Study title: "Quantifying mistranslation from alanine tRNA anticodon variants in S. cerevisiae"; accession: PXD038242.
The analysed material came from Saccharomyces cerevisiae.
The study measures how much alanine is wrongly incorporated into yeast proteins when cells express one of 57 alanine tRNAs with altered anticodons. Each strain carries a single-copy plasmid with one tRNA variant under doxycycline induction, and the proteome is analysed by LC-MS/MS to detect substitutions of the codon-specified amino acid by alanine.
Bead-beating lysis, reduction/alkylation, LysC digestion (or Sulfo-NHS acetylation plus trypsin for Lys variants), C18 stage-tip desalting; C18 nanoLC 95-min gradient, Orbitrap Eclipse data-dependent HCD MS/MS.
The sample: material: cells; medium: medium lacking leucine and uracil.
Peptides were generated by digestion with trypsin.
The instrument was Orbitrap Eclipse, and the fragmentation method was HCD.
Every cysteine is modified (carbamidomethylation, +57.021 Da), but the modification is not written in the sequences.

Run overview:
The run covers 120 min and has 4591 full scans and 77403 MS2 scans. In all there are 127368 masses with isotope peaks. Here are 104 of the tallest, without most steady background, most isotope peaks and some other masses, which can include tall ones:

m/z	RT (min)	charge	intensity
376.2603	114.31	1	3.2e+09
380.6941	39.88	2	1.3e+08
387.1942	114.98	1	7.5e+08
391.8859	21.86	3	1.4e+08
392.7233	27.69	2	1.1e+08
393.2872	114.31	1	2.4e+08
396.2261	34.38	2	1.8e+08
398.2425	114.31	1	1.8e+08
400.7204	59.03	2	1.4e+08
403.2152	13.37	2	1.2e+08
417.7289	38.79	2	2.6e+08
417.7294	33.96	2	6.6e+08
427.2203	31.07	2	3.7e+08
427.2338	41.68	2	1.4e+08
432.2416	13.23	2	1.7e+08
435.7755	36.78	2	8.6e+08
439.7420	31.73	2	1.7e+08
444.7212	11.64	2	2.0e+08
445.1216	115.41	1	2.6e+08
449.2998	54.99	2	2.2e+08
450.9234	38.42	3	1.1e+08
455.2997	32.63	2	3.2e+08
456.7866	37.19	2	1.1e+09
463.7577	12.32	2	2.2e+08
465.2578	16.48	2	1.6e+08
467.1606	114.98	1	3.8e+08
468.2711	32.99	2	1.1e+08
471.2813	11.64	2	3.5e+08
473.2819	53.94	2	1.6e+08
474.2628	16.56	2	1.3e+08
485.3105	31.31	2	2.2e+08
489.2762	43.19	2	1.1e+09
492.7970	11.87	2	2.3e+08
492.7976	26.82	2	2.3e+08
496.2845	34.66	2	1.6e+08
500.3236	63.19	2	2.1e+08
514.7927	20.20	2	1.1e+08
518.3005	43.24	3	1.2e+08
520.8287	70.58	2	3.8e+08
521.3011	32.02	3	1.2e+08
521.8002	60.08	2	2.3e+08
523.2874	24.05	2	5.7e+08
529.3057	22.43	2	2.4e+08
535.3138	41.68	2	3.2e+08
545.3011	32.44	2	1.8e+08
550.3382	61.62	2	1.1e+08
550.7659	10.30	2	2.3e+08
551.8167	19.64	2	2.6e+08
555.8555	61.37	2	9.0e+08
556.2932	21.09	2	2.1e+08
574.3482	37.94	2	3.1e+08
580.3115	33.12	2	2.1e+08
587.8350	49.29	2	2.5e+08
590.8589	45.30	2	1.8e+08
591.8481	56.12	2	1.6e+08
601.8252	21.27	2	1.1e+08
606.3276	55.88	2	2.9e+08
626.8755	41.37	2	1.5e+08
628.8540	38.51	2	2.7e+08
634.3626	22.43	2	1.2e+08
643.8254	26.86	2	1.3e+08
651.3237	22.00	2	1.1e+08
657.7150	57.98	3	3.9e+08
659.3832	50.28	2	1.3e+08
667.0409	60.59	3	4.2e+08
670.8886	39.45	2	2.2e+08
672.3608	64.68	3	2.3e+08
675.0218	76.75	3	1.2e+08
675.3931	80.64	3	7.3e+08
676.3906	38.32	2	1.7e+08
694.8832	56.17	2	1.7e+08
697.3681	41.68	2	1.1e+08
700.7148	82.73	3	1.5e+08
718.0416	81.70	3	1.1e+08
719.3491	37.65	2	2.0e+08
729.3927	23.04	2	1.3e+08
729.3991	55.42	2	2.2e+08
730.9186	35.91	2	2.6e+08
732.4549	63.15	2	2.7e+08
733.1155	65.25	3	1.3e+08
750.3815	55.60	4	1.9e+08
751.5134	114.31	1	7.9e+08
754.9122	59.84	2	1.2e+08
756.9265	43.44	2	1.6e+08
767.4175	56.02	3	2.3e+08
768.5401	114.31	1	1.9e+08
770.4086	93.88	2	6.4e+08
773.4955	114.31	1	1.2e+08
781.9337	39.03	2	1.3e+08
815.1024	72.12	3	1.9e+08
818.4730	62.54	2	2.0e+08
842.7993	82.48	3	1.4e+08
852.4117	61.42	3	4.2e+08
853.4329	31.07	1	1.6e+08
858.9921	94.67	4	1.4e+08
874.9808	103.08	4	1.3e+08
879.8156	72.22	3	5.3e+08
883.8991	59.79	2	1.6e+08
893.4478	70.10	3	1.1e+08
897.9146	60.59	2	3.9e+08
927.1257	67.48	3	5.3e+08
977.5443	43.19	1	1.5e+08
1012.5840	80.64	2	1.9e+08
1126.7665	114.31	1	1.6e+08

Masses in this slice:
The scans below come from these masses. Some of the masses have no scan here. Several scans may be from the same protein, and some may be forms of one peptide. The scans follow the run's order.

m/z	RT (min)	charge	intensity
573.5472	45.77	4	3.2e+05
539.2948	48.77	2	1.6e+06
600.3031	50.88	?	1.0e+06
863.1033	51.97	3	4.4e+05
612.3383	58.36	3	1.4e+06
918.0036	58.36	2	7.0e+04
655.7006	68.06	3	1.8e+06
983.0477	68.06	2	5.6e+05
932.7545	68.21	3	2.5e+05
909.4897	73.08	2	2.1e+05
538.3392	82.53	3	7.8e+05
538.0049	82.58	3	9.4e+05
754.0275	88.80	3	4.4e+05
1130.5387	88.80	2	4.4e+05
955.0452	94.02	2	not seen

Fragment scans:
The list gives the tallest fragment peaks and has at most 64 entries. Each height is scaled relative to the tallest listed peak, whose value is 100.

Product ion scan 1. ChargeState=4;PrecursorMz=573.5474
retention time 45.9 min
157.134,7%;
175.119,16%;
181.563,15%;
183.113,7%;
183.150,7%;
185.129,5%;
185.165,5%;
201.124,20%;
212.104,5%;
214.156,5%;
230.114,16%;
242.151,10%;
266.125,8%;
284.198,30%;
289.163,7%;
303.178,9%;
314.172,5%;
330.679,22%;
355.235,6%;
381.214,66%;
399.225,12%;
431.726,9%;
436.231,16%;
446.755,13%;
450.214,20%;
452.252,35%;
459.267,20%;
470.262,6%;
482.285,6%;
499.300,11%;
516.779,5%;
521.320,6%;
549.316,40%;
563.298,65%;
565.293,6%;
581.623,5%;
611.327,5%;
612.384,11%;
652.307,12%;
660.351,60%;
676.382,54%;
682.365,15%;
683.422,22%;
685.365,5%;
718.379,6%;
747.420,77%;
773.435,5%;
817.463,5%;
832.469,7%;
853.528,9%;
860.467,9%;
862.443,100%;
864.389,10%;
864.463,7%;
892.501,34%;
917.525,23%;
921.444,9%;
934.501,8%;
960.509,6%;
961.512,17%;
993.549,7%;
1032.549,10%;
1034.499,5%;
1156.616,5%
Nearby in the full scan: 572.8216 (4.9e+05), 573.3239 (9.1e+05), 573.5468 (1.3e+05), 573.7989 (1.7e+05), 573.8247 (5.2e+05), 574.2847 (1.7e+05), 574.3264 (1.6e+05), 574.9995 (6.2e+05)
Peptide call: HQVALPPNYDYTPIAEHK[Acetyl]R (0.99)
Protein: ATP-dependent RNA helicase DOB1 (MTR4, P47047)
Marked peaks: 175.119 (y1); 266.125 (b2); 436.231 (b4); 446.755 (y7 2+); 482.285 (y3); 521.320 (a5); 549.316 (b5); 581.623 (y14 3+); 611.327 (y4); 682.365 (y5); 892.501 (y7); 993.549 (y8); 1156.616 (y9)

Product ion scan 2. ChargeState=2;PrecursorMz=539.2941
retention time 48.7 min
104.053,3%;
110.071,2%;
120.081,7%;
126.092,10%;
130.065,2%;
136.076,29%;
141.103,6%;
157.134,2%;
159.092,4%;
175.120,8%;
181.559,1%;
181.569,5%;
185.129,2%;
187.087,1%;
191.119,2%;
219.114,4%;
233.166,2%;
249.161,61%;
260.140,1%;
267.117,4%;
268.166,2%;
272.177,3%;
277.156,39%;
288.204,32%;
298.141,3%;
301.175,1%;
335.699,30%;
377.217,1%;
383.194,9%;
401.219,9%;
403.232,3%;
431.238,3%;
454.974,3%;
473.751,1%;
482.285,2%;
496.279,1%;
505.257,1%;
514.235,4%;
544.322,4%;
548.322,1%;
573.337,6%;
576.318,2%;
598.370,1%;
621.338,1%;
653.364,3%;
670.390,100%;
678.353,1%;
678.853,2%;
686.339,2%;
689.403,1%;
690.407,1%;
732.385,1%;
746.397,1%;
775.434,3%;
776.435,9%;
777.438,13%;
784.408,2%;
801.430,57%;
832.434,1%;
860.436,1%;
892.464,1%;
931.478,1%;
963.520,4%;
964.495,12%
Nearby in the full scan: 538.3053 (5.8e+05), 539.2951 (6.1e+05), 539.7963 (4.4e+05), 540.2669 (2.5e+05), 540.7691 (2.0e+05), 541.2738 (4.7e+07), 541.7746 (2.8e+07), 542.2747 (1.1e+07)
Peptide call: LYMPK[Acetyl]DIR (0.99)
Protein: ATP-dependent RNA helicase DOB1 (MTR4, P47047)
Marked peaks: 104.053 (Imm-M); 126.092 (Imm-K(ac)-NH3); 136.076 (Imm-Y); 175.120 (y1); 249.161 (a2); 268.166 (internal-PK[Acetyl]); 277.156 (b2); 288.204 (y2); 335.699 (y5 2+); 383.194 (internal-PK[Acetyl]D); 401.219 (y6 2+); 403.232 (y3); 473.751 (y7-H2O 2+); 496.279 (internal-PK[Acetyl]DI); 514.235 (internal-MPK[Acetyl]D); 573.337 (y4); 653.364 (y5-NH3); 670.390 (y5); 784.408 (y6-NH3); 801.430 (y6); 964.495 (y7)

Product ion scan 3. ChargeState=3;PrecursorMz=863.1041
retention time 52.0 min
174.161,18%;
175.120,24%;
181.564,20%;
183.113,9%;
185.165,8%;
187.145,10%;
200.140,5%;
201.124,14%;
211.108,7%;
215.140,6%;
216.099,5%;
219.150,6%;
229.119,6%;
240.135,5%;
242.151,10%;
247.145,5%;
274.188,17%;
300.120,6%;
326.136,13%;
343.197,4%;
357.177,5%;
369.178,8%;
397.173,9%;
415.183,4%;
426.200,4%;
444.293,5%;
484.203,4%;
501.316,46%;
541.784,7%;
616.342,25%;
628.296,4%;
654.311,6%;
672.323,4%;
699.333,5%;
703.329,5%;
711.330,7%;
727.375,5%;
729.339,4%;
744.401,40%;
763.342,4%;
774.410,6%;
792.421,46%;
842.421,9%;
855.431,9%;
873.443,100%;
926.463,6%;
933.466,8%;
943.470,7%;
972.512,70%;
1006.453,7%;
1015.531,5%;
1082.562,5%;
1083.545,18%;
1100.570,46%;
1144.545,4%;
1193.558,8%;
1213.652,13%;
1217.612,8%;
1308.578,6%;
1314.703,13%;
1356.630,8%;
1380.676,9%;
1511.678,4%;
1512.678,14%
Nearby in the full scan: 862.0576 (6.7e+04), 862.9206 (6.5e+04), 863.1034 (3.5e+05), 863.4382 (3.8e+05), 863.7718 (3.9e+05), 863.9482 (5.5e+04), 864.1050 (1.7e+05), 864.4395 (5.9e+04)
Peptide call: EVDASK[Acetyl]GLTNSETLQVEQDGK[Acetyl]VR (0.90)
Protein: ATP-dependent RNA helicase DOB1 (MTR4, P47047)
Marked peaks: 175.120 (y1); 187.145 (internal-LT-CO); 201.124 (a2); 211.108 (b2-H2O); 215.140 (internal-LT); 216.099 (internal-TN); 229.119 (b2); 242.151 (internal-LQ); 274.188 (y2); 326.136 (b3-H2O); 343.197 (internal-TLQ); 357.177 (internal-QVE); 397.173 (b4-H2O); 415.183 (b4); 444.293 (y3); 484.203 (b5-H2O); 501.316 (y4); 541.784 (y9-H2O 2+); 616.342 (y5); 628.296 (b12-H2O 2+); 654.311 (b6-H2O); 672.323 (b6); 711.330 (b7-H2O); 727.375 (y6-NH3); 729.339 (b7); 744.401 (y6); 842.421 (b8); 855.431 (y7-H2O); 873.443 (y7); 943.470 (b9); 972.512 (y8); 1082.562 (y9-H2O); 1083.545 (y9-NH3); 1100.570 (y9); 1144.545 (b11); 1213.652 (y10); 1314.703 (y11); 1356.630 (b13-H2O)

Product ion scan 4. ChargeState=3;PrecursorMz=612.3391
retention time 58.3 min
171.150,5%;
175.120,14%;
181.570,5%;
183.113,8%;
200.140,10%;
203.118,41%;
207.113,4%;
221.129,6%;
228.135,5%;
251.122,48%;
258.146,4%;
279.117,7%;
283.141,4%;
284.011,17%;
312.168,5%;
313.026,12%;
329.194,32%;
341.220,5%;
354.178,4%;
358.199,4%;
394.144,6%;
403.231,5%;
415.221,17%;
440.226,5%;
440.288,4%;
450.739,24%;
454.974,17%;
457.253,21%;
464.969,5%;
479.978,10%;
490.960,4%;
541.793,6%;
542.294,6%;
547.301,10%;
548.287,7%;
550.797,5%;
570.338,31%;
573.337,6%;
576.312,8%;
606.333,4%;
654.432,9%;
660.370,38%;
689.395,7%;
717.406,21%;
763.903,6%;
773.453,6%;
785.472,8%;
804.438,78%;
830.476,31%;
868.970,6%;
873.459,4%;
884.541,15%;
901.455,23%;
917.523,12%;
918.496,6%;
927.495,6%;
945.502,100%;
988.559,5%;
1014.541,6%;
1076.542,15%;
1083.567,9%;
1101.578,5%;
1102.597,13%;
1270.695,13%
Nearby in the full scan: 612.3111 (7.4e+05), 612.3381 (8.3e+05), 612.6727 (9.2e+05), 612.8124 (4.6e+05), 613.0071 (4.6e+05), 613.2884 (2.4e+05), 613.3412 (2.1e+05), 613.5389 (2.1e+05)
Peptide call: QVVTHPANALSFLQPGR (0.99)
Protein: ATP-dependent RNA helicase DOB1 (MTR4, P47047)
Marked peaks: 175.120 (y1); 200.140 (a2); 228.135 (b2); 283.141 (internal-PAN); 312.168 (y3-NH3); 329.194 (y3); 354.178 (internal-PANA); 358.199 (b7-H2O 2+); 415.221 (b8-H2O 2+); 440.226 (y4-NH3); 450.739 (b9-H2O 2+); 457.253 (y4); 547.301 (b5-H2O); 548.287 (b5-NH3); 550.797 (b11-H2O 2+); 570.338 (y5); 606.333 (p-H2O 3+); 717.406 (y6); 804.438 (y7); 901.455 (b9-NH3); 917.523 (y8); 988.559 (y9); 1014.541 (b10-NH3); 1101.578 (b11-NH3); 1102.597 (y10); 1270.695 (y12)

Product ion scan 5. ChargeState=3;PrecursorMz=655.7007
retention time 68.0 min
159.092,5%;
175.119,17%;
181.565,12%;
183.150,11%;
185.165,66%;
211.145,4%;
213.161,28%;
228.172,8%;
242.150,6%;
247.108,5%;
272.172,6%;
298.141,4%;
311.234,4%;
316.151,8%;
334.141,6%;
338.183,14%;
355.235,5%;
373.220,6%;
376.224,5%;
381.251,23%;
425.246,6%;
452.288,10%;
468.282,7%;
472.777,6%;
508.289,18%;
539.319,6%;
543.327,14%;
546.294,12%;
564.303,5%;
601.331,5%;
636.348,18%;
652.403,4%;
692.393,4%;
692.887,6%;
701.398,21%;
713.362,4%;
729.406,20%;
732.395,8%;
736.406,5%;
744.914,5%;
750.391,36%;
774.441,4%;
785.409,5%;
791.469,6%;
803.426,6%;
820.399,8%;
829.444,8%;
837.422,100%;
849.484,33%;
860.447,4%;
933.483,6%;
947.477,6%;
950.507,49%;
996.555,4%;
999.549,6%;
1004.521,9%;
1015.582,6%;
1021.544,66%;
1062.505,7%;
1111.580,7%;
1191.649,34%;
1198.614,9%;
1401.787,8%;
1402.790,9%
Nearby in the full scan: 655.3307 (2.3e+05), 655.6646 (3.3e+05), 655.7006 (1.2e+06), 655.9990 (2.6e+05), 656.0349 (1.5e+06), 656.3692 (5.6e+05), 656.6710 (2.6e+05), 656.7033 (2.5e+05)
Peptide call: VIYTSPIK[Acetyl]ALSNQK[Acetyl]YR (0.90)
Protein: ATP-dependent RNA helicase DOB1 (MTR4, P47047)
Marked peaks: 175.119 (y1); 183.150 (internal-PI-CO); 185.165 (a2); 211.145 (internal-PI); 213.161 (b2); 242.150 (internal-K[Acetyl]A); 338.183 (y2); 355.235 (internal-IK[Acetyl]A); 376.224 (b3); 381.251 (internal-PIK[Acetyl]); 452.288 (internal-PIK[Acetyl]A); 468.282 (internal-SPIK[Acetyl]); 472.777 (b8 2+); 508.289 (y3); 546.294 (b5-H2O); 564.303 (b5); 636.348 (y4); 652.403 (internal-PIK[Acetyl]ALS); 692.393 (y11-H2O 2+); 692.887 (y11-NH3 2+); 701.398 (y11 2+); 729.406 (b13 2+); 736.406 (y12-NH3 2+); 744.914 (y12 2+); 750.391 (y5); 774.441 (b7); 820.399 (y6-NH3); 837.422 (y6); 933.483 (y7-NH3); 950.507 (y7); 1004.521 (y8-NH3); 1015.582 (b9); 1021.544 (y8); 1191.649 (y9); 1401.787 (y11); 1402.790 (y11 13C)

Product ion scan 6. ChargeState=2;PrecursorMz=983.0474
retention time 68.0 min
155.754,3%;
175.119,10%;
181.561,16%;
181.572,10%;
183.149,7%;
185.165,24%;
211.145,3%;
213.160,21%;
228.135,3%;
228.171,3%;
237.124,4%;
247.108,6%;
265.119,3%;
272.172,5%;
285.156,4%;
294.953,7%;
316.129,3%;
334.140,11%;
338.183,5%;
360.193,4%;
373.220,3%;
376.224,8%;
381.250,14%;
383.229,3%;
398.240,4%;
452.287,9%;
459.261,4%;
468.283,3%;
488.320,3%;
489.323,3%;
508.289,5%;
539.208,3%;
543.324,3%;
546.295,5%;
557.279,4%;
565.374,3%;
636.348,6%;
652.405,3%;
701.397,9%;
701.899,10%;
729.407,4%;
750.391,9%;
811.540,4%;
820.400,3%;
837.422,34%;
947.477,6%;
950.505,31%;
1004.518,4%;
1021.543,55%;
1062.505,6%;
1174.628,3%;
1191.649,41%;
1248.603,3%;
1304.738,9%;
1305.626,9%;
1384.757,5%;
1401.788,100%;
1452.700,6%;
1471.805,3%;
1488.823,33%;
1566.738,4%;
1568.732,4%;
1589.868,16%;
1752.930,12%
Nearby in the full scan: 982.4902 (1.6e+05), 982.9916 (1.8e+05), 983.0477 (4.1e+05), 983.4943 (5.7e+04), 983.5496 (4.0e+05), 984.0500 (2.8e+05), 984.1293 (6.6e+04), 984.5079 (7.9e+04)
Same neutral mass as scan 5, in a different charge state and at about the same time. Shared peaks include that scan's y4, y5, y6, y7, y8, y9, y11 and y11 2+.
Peptide call: VIYTSPIK[Acetyl]ALSNQK[Acetyl]YR (0.90)
Protein: ATP-dependent RNA helicase DOB1 (MTR4, P47047)
Marked peaks: 175.119 (y1); 183.149 (internal-PI-CO); 185.165 (a2); 211.145 (internal-PI); 213.160 (b2); 237.124 (internal-YT-CO); 247.108 (internal-YT-H2O); 265.119 (internal-YT); 338.183 (y2); 376.224 (b3); 381.250 (internal-PIK[Acetyl]); 452.287 (internal-PIK[Acetyl]A); 459.261 (b4-H2O); 468.283 (internal-SPIK[Acetyl]); 508.289 (y3); 546.295 (b5-H2O); 565.374 (internal-PIK[Acetyl]AL); 636.348 (y4); 652.405 (internal-PIK[Acetyl]ALS); 701.397 (y11 2+); 701.899 (y11 2+ 13C); 729.407 (b13 2+); 750.391 (y5); 820.400 (y6-NH3); 837.422 (y6); 950.505 (y7); 1004.518 (y8-NH3); 1021.543 (y8); 1174.628 (y9-NH3); 1191.649 (y9); 1304.738 (y10); 1384.757 (y11-NH3); 1401.788 (y11); 1471.805 (y12-NH3); 1488.823 (y12); 1589.868 (y13); 1752.930 (y14)

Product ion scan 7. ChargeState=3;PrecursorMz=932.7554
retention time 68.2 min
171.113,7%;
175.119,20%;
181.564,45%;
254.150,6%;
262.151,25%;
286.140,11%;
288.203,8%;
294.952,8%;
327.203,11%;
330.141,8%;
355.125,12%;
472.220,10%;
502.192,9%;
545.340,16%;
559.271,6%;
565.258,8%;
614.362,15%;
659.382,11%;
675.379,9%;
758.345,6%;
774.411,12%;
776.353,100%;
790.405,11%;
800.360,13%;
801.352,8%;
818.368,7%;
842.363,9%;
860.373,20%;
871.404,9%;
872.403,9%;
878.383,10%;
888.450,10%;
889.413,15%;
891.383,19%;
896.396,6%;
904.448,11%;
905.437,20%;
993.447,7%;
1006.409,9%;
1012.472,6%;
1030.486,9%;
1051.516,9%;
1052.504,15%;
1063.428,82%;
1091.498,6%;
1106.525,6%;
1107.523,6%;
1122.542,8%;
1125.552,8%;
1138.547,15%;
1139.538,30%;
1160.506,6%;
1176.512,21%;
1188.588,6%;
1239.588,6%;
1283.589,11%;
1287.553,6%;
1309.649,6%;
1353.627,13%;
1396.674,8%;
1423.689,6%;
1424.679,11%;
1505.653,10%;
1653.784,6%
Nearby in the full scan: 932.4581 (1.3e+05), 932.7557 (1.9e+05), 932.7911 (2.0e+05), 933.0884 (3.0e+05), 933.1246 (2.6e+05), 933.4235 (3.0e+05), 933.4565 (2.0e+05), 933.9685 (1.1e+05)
Peptide call: EENFQK[Acetyl]AMASISNQIGDDPNSTDSR (0.99)
Protein: ATP-dependent RNA helicase DOB1 (MTR4, P47047)
Marked peaks: 171.113 (internal-IG); 175.119 (y1); 262.151 (y2); 286.140 (internal-IGD); 330.141 (internal-SNQ); 355.125 (b3-H2O); 502.192 (b4-H2O); 565.258 (y5); 758.345 (y7-H2O); 776.353 (y7); 800.360 (b6-H2O); 818.368 (b6); 889.413 (b7); 891.383 (y8); 1006.409 (y9); 1063.428 (y10); 1160.506 (b10-H2O); 1176.512 (y11); 1287.553 (y12-NH3); 1505.653 (y14)

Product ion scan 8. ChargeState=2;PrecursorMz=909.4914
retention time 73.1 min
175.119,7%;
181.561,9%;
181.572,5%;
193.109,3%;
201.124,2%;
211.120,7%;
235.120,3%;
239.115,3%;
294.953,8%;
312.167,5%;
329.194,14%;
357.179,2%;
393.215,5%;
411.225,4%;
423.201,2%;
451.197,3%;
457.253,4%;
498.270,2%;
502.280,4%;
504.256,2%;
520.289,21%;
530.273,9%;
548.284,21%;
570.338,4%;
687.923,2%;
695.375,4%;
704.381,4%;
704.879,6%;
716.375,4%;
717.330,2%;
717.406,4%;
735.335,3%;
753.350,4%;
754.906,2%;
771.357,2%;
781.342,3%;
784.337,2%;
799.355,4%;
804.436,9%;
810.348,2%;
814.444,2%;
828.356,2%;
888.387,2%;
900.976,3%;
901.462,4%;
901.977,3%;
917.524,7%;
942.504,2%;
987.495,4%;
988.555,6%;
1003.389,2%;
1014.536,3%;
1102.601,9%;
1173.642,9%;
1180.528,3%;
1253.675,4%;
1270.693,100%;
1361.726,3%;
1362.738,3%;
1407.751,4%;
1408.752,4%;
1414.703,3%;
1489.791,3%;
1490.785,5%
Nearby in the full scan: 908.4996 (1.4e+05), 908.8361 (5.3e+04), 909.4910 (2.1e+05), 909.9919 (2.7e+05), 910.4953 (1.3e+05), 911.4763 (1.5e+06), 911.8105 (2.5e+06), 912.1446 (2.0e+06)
Compared with scan 4, this peptide measures about 17.03 Da lighter. Recurring here: scan 4's y4, y5, y6, y7, y8, y9, y10 and y12.
Peptide call: [Gln->pyro-Glu]-QVVTHPANALSFLQPGR (0.99)
Protein: ATP-dependent RNA helicase DOB1 (MTR4, P47047)
Marked peaks: 175.119 (y1); 201.124 (internal-VT); 211.120 (internal-TH-CO); 235.120 (internal-HP); 239.115 (internal-TH); 312.167 (y3-NH3); 329.194 (y3); 393.215 (b4-H2O); 411.225 (b4); 457.253 (y4); 520.289 (a5); 530.273 (b5-H2O); 548.284 (b5); 570.338 (y5); 695.375 (y13-H2O 2+); 704.381 (y13 2+); 704.879 (y13 2+ 13C); 716.375 (b7); 717.406 (y6); 754.906 (y14 2+); 804.436 (y7); 900.976 (p-NH3 2+); 901.462 (b9); 917.524 (y8); 988.555 (y9); 1014.536 (b10); 1102.601 (y10); 1173.642 (y11); 1253.675 (y12-NH3); 1270.693 (y12); 1361.726 (b13); 1362.738 (b13 13C); 1407.751 (y13); 1408.752 (y13 13C); 1489.791 (b14); 1490.785 (y14-H2O)

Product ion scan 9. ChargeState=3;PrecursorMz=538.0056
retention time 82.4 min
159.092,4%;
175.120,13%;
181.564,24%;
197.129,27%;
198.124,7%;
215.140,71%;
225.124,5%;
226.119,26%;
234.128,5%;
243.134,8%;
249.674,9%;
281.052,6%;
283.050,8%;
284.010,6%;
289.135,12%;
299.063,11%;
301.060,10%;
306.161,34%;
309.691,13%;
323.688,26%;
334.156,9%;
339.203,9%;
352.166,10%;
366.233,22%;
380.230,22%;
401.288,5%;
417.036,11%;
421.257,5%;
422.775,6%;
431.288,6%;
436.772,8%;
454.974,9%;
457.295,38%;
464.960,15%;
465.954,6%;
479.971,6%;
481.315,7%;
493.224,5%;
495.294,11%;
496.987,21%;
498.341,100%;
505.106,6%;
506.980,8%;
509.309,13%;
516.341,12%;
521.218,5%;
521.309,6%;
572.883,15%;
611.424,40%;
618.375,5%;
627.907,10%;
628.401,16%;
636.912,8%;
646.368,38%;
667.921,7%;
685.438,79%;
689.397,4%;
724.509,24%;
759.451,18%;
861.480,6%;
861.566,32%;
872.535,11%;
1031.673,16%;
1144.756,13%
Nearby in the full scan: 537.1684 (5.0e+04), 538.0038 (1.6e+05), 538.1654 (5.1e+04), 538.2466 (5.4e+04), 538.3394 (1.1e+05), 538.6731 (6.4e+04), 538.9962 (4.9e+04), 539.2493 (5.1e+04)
Peptide call: ELPQIK[Acetyl]HILPLLR (0.99)
Protein: ATP-dependent RNA helicase DOB1 (MTR4, P47047)
Marked peaks: 175.120 (y1); 198.124 (internal-PQ-CO); 215.140 (a2); 225.124 (b2-H2O); 226.119 (internal-PQ); 243.134 (b2); 249.674 (y4 2+); 339.203 (internal-LPQ); 401.288 (y3); 421.257 (internal-IK[Acetyl]H); 422.775 (y7-NH3 2+); 431.288 (y7 2+); 457.295 (y11 3+); 481.315 (y4-NH3); 498.341 (y4); 509.309 (internal-PQIK[Acetyl]); 516.341 (y8 2+); 572.883 (y9 2+); 611.424 (y5); 628.401 (y10-NH3 2+); 636.912 (y10 2+); 646.368 (internal-PQIK[Acetyl]H); 685.438 (y11 2+); 724.509 (y6); 759.451 (internal-PQIK[Acetyl]HI); 861.566 (y7); 1031.673 (y8); 1144.756 (y9)

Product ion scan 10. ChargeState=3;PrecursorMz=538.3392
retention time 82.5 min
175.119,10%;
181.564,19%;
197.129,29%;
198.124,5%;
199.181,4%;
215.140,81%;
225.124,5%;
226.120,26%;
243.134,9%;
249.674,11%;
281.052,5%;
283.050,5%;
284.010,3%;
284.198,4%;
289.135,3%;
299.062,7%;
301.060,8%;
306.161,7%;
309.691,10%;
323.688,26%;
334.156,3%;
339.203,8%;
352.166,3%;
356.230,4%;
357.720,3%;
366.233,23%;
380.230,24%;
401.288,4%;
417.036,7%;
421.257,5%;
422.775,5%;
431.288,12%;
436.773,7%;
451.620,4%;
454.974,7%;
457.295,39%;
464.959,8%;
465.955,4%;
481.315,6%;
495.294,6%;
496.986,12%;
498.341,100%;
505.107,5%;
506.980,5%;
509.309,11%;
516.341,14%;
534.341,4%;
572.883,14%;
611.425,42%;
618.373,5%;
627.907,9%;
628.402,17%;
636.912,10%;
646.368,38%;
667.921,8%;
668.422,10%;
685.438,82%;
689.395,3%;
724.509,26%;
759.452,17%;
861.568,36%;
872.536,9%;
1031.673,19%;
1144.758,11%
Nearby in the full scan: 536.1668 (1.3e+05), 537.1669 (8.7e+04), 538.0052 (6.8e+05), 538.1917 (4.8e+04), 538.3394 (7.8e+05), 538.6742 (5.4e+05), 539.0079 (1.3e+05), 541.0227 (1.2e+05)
Peptide call: ELPQIK[Acetyl]HILPLLR picked at isotope +1 (0.99)
Protein: ATP-dependent RNA helicase DOB1 (MTR4, P47047)
Marked peaks: 175.119 (y1); 198.124 (internal-PQ-CO); 215.140 (a2); 225.124 (b2-H2O); 226.120 (internal-PQ); 243.134 (b2); 249.674 (y4 2+); 284.198 (internal-IK[Acetyl]); 339.203 (internal-LPQ); 401.288 (y3); 421.257 (internal-IK[Acetyl]H); 422.775 (y7-NH3 2+); 431.288 (y7 2+); 457.295 (y11 3+); 481.315 (y4-NH3); 498.341 (y4); 509.309 (internal-PQIK[Acetyl]); 516.341 (y8 2+); 534.341 (internal-IK[Acetyl]HI); 572.883 (y9 2+); 611.425 (y5); 628.402 (y10-NH3 2+); 636.912 (y10 2+); 646.368 (internal-PQIK[Acetyl]H); 685.438 (y11 2+); 724.509 (y6); 759.452 (internal-PQIK[Acetyl]HI); 861.568 (y7); 1031.673 (y8); 1144.758 (y9)

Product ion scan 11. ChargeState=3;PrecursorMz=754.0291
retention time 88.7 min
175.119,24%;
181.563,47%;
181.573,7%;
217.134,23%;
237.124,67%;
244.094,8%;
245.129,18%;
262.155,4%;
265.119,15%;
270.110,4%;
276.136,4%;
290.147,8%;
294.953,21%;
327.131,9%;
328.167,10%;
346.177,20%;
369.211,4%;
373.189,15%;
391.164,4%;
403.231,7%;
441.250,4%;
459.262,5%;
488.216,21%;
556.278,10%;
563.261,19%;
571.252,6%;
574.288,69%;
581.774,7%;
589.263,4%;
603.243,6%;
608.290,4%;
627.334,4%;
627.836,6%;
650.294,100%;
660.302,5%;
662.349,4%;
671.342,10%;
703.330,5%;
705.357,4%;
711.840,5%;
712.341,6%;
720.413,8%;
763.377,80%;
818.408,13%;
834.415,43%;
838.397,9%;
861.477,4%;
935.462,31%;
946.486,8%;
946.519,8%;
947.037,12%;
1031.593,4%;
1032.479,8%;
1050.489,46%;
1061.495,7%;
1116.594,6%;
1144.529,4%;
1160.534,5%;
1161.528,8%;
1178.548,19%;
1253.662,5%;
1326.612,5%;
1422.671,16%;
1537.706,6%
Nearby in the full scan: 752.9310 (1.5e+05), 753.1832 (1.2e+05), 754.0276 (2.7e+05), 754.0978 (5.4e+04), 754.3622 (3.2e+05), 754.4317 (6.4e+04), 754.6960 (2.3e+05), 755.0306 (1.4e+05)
Peptide call: TYPFTLDPFQDTAISCIDR (0.99)
Protein: ATP-dependent RNA helicase DOB1 (MTR4, P47047)
Marked peaks: 175.119 (y1); 217.134 (internal-PF-CO); 237.124 (a2); 244.094 (internal-QD); 245.129 (internal-PF); 265.119 (b2); 276.136 (internal-FQ); 290.147 (y2); 328.167 (internal-PFT-H2O); 346.177 (internal-PFT); 373.189 (y6-H2O 2+); 391.164 (internal-FQD); 403.231 (y3); 459.262 (internal-PFTL); 488.216 (internal-DPFQ); 563.261 (y4); 574.288 (internal-PFTLD); 589.263 (internal-PFQDT); 650.294 (y5); 660.302 (internal-PFQDTA); 671.342 (internal-PFTLDP); 703.330 (y12-NH3 2+); 705.357 (b6-H2O); 711.840 (y12 2+); 712.341 (y12 2+ 13C); 763.377 (y6); 834.415 (y7); 838.397 (b7); 1032.479 (y9-H2O); 1050.489 (y9); 1160.534 (y10-H2O); 1161.528 (y10-NH3); 1178.548 (y10); 1422.671 (y12); 1537.706 (y13)

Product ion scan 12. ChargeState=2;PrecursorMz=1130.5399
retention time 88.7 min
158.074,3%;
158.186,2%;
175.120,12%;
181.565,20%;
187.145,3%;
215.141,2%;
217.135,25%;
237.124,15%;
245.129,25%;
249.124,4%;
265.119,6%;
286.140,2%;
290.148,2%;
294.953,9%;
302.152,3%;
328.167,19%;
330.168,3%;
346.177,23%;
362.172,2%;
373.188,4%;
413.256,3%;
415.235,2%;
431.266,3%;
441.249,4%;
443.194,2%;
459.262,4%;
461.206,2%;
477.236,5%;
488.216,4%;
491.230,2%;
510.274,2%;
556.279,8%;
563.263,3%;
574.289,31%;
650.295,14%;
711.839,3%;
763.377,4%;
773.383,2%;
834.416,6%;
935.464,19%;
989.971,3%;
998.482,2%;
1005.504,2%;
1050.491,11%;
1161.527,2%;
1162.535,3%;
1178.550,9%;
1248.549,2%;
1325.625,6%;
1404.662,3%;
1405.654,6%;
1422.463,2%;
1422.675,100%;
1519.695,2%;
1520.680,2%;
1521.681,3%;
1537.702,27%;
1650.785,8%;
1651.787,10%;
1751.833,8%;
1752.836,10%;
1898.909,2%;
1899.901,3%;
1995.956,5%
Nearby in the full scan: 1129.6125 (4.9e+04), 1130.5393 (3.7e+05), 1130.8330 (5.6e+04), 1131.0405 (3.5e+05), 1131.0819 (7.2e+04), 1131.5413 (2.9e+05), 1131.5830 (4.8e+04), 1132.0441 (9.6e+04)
Same neutral mass as scan 11, in a different charge state and at about the same time. Recurring here: that scan's y5, y6, y7, y9, y10, y12, y12 2+ and y13.
Peptide call: TYPFTLDPFQDTAISCIDR (0.99)
Protein: ATP-dependent RNA helicase DOB1 (MTR4, P47047)
Marked peaks: 175.120 (y1); 187.145 (internal-TL-CO); 215.141 (internal-TL); 217.135 (internal-PF-CO); 237.124 (a2); 245.129 (internal-PF); 249.124 (internal-FT); 265.119 (b2); 290.148 (y2); 328.167 (internal-PFT-H2O); 330.168 (internal-TLD); 346.177 (internal-PFT); 362.172 (b3); 373.188 (internal-PFQ); 459.262 (internal-PFTL); 477.236 (internal-FTLD); 488.216 (internal-DPFQ); 491.230 (b4-H2O); 563.263 (y4); 574.289 (internal-PFTLD); 650.295 (y5); 711.839 (y12 2+); 763.377 (y6); 834.416 (y7); 989.971 (y17-NH3 2+); 998.482 (y17 2+); 1050.491 (y9); 1161.527 (y10-NH3); 1162.535 (y10-NH3 13C); 1178.550 (y10); 1404.662 (y12-H2O); 1405.654 (y12-NH3); 1422.675 (y12); 1519.695 (y13-H2O); 1520.680 (y13-NH3); 1521.681 (y13-NH3 13C); 1537.702 (y13); 1650.785 (y14); 1651.787 (y14 13C); 1751.833 (y15); 1752.836 (y15 13C); 1898.909 (y16); 1899.901 (y16 13C); 1995.956 (y17)

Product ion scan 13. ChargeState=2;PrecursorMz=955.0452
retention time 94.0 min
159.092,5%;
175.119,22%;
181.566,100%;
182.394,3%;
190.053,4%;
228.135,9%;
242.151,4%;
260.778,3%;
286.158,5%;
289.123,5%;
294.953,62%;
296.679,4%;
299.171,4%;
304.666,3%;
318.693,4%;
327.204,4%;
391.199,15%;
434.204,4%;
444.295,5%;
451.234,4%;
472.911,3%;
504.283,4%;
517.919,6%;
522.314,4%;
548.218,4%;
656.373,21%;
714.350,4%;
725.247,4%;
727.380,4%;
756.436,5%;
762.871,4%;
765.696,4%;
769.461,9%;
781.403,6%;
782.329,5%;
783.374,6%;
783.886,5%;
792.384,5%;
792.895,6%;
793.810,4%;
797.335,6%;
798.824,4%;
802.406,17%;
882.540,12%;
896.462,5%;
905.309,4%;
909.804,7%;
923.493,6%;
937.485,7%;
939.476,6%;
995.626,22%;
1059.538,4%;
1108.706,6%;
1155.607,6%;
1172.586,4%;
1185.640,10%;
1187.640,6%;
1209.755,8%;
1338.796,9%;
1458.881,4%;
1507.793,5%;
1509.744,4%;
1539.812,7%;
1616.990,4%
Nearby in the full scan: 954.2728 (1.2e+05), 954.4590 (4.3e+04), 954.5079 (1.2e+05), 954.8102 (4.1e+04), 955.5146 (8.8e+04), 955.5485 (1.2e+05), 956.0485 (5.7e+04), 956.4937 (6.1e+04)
Peptide call: GVVWEETIILLPDK[Acetyl]VR (0.99)
Protein: ATP-dependent RNA helicase DOB1 (MTR4, P47047)
Marked peaks: 159.092 (Imm-W); 175.119 (y1); 444.295 (y3); 656.373 (y5); 769.461 (y6); 783.374 (b7-H2O); 882.540 (y7); 896.462 (b8-H2O); 995.626 (y8); 1108.706 (y9); 1209.755 (y10); 1338.796 (y11)

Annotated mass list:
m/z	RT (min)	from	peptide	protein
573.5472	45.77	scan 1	HQVALPPNYDYTPIAEHK[Acetyl]R	MTR4
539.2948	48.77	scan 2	LYMPK[Acetyl]DIR	MTR4
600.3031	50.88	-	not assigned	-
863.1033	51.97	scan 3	EVDASK[Acetyl]GLTNSETLQVEQDGK[Acetyl]VR	MTR4
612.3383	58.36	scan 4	QVVTHPANALSFLQPGR	MTR4
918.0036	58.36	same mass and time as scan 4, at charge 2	QVVTHPANALSFLQPGR	MTR4
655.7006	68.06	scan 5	VIYTSPIK[Acetyl]ALSNQK[Acetyl]YR	MTR4
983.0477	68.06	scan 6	VIYTSPIK[Acetyl]ALSNQK[Acetyl]YR	MTR4
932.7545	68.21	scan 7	EENFQK[Acetyl]AMASISNQIGDDPNSTDSR	MTR4
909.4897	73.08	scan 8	[Gln->pyro-Glu]-QVVTHPANALSFLQPGR	MTR4
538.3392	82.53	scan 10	ELPQIK[Acetyl]HILPLLR picked at isotope +1	MTR4
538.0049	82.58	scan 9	ELPQIK[Acetyl]HILPLLR	MTR4
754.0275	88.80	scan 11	TYPFTLDPFQDTAISCIDR	MTR4
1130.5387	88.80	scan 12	TYPFTLDPFQDTAISCIDR	MTR4
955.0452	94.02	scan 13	GVVWEETIILLPDK[Acetyl]VR	MTR4

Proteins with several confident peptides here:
- Scans 1, 2, 3, 4, 5, 6, 7, 8, 9, 10, 11, 12 and 13: 9 peptides of ATP-dependent RNA helicase DOB1 (MTR4, P47047). These scans cover residues 92-114, 121-139, 145-163, 195-210, 273-288, 350-374, 457-469, 662-678 and 775-782 of its 1073 residues.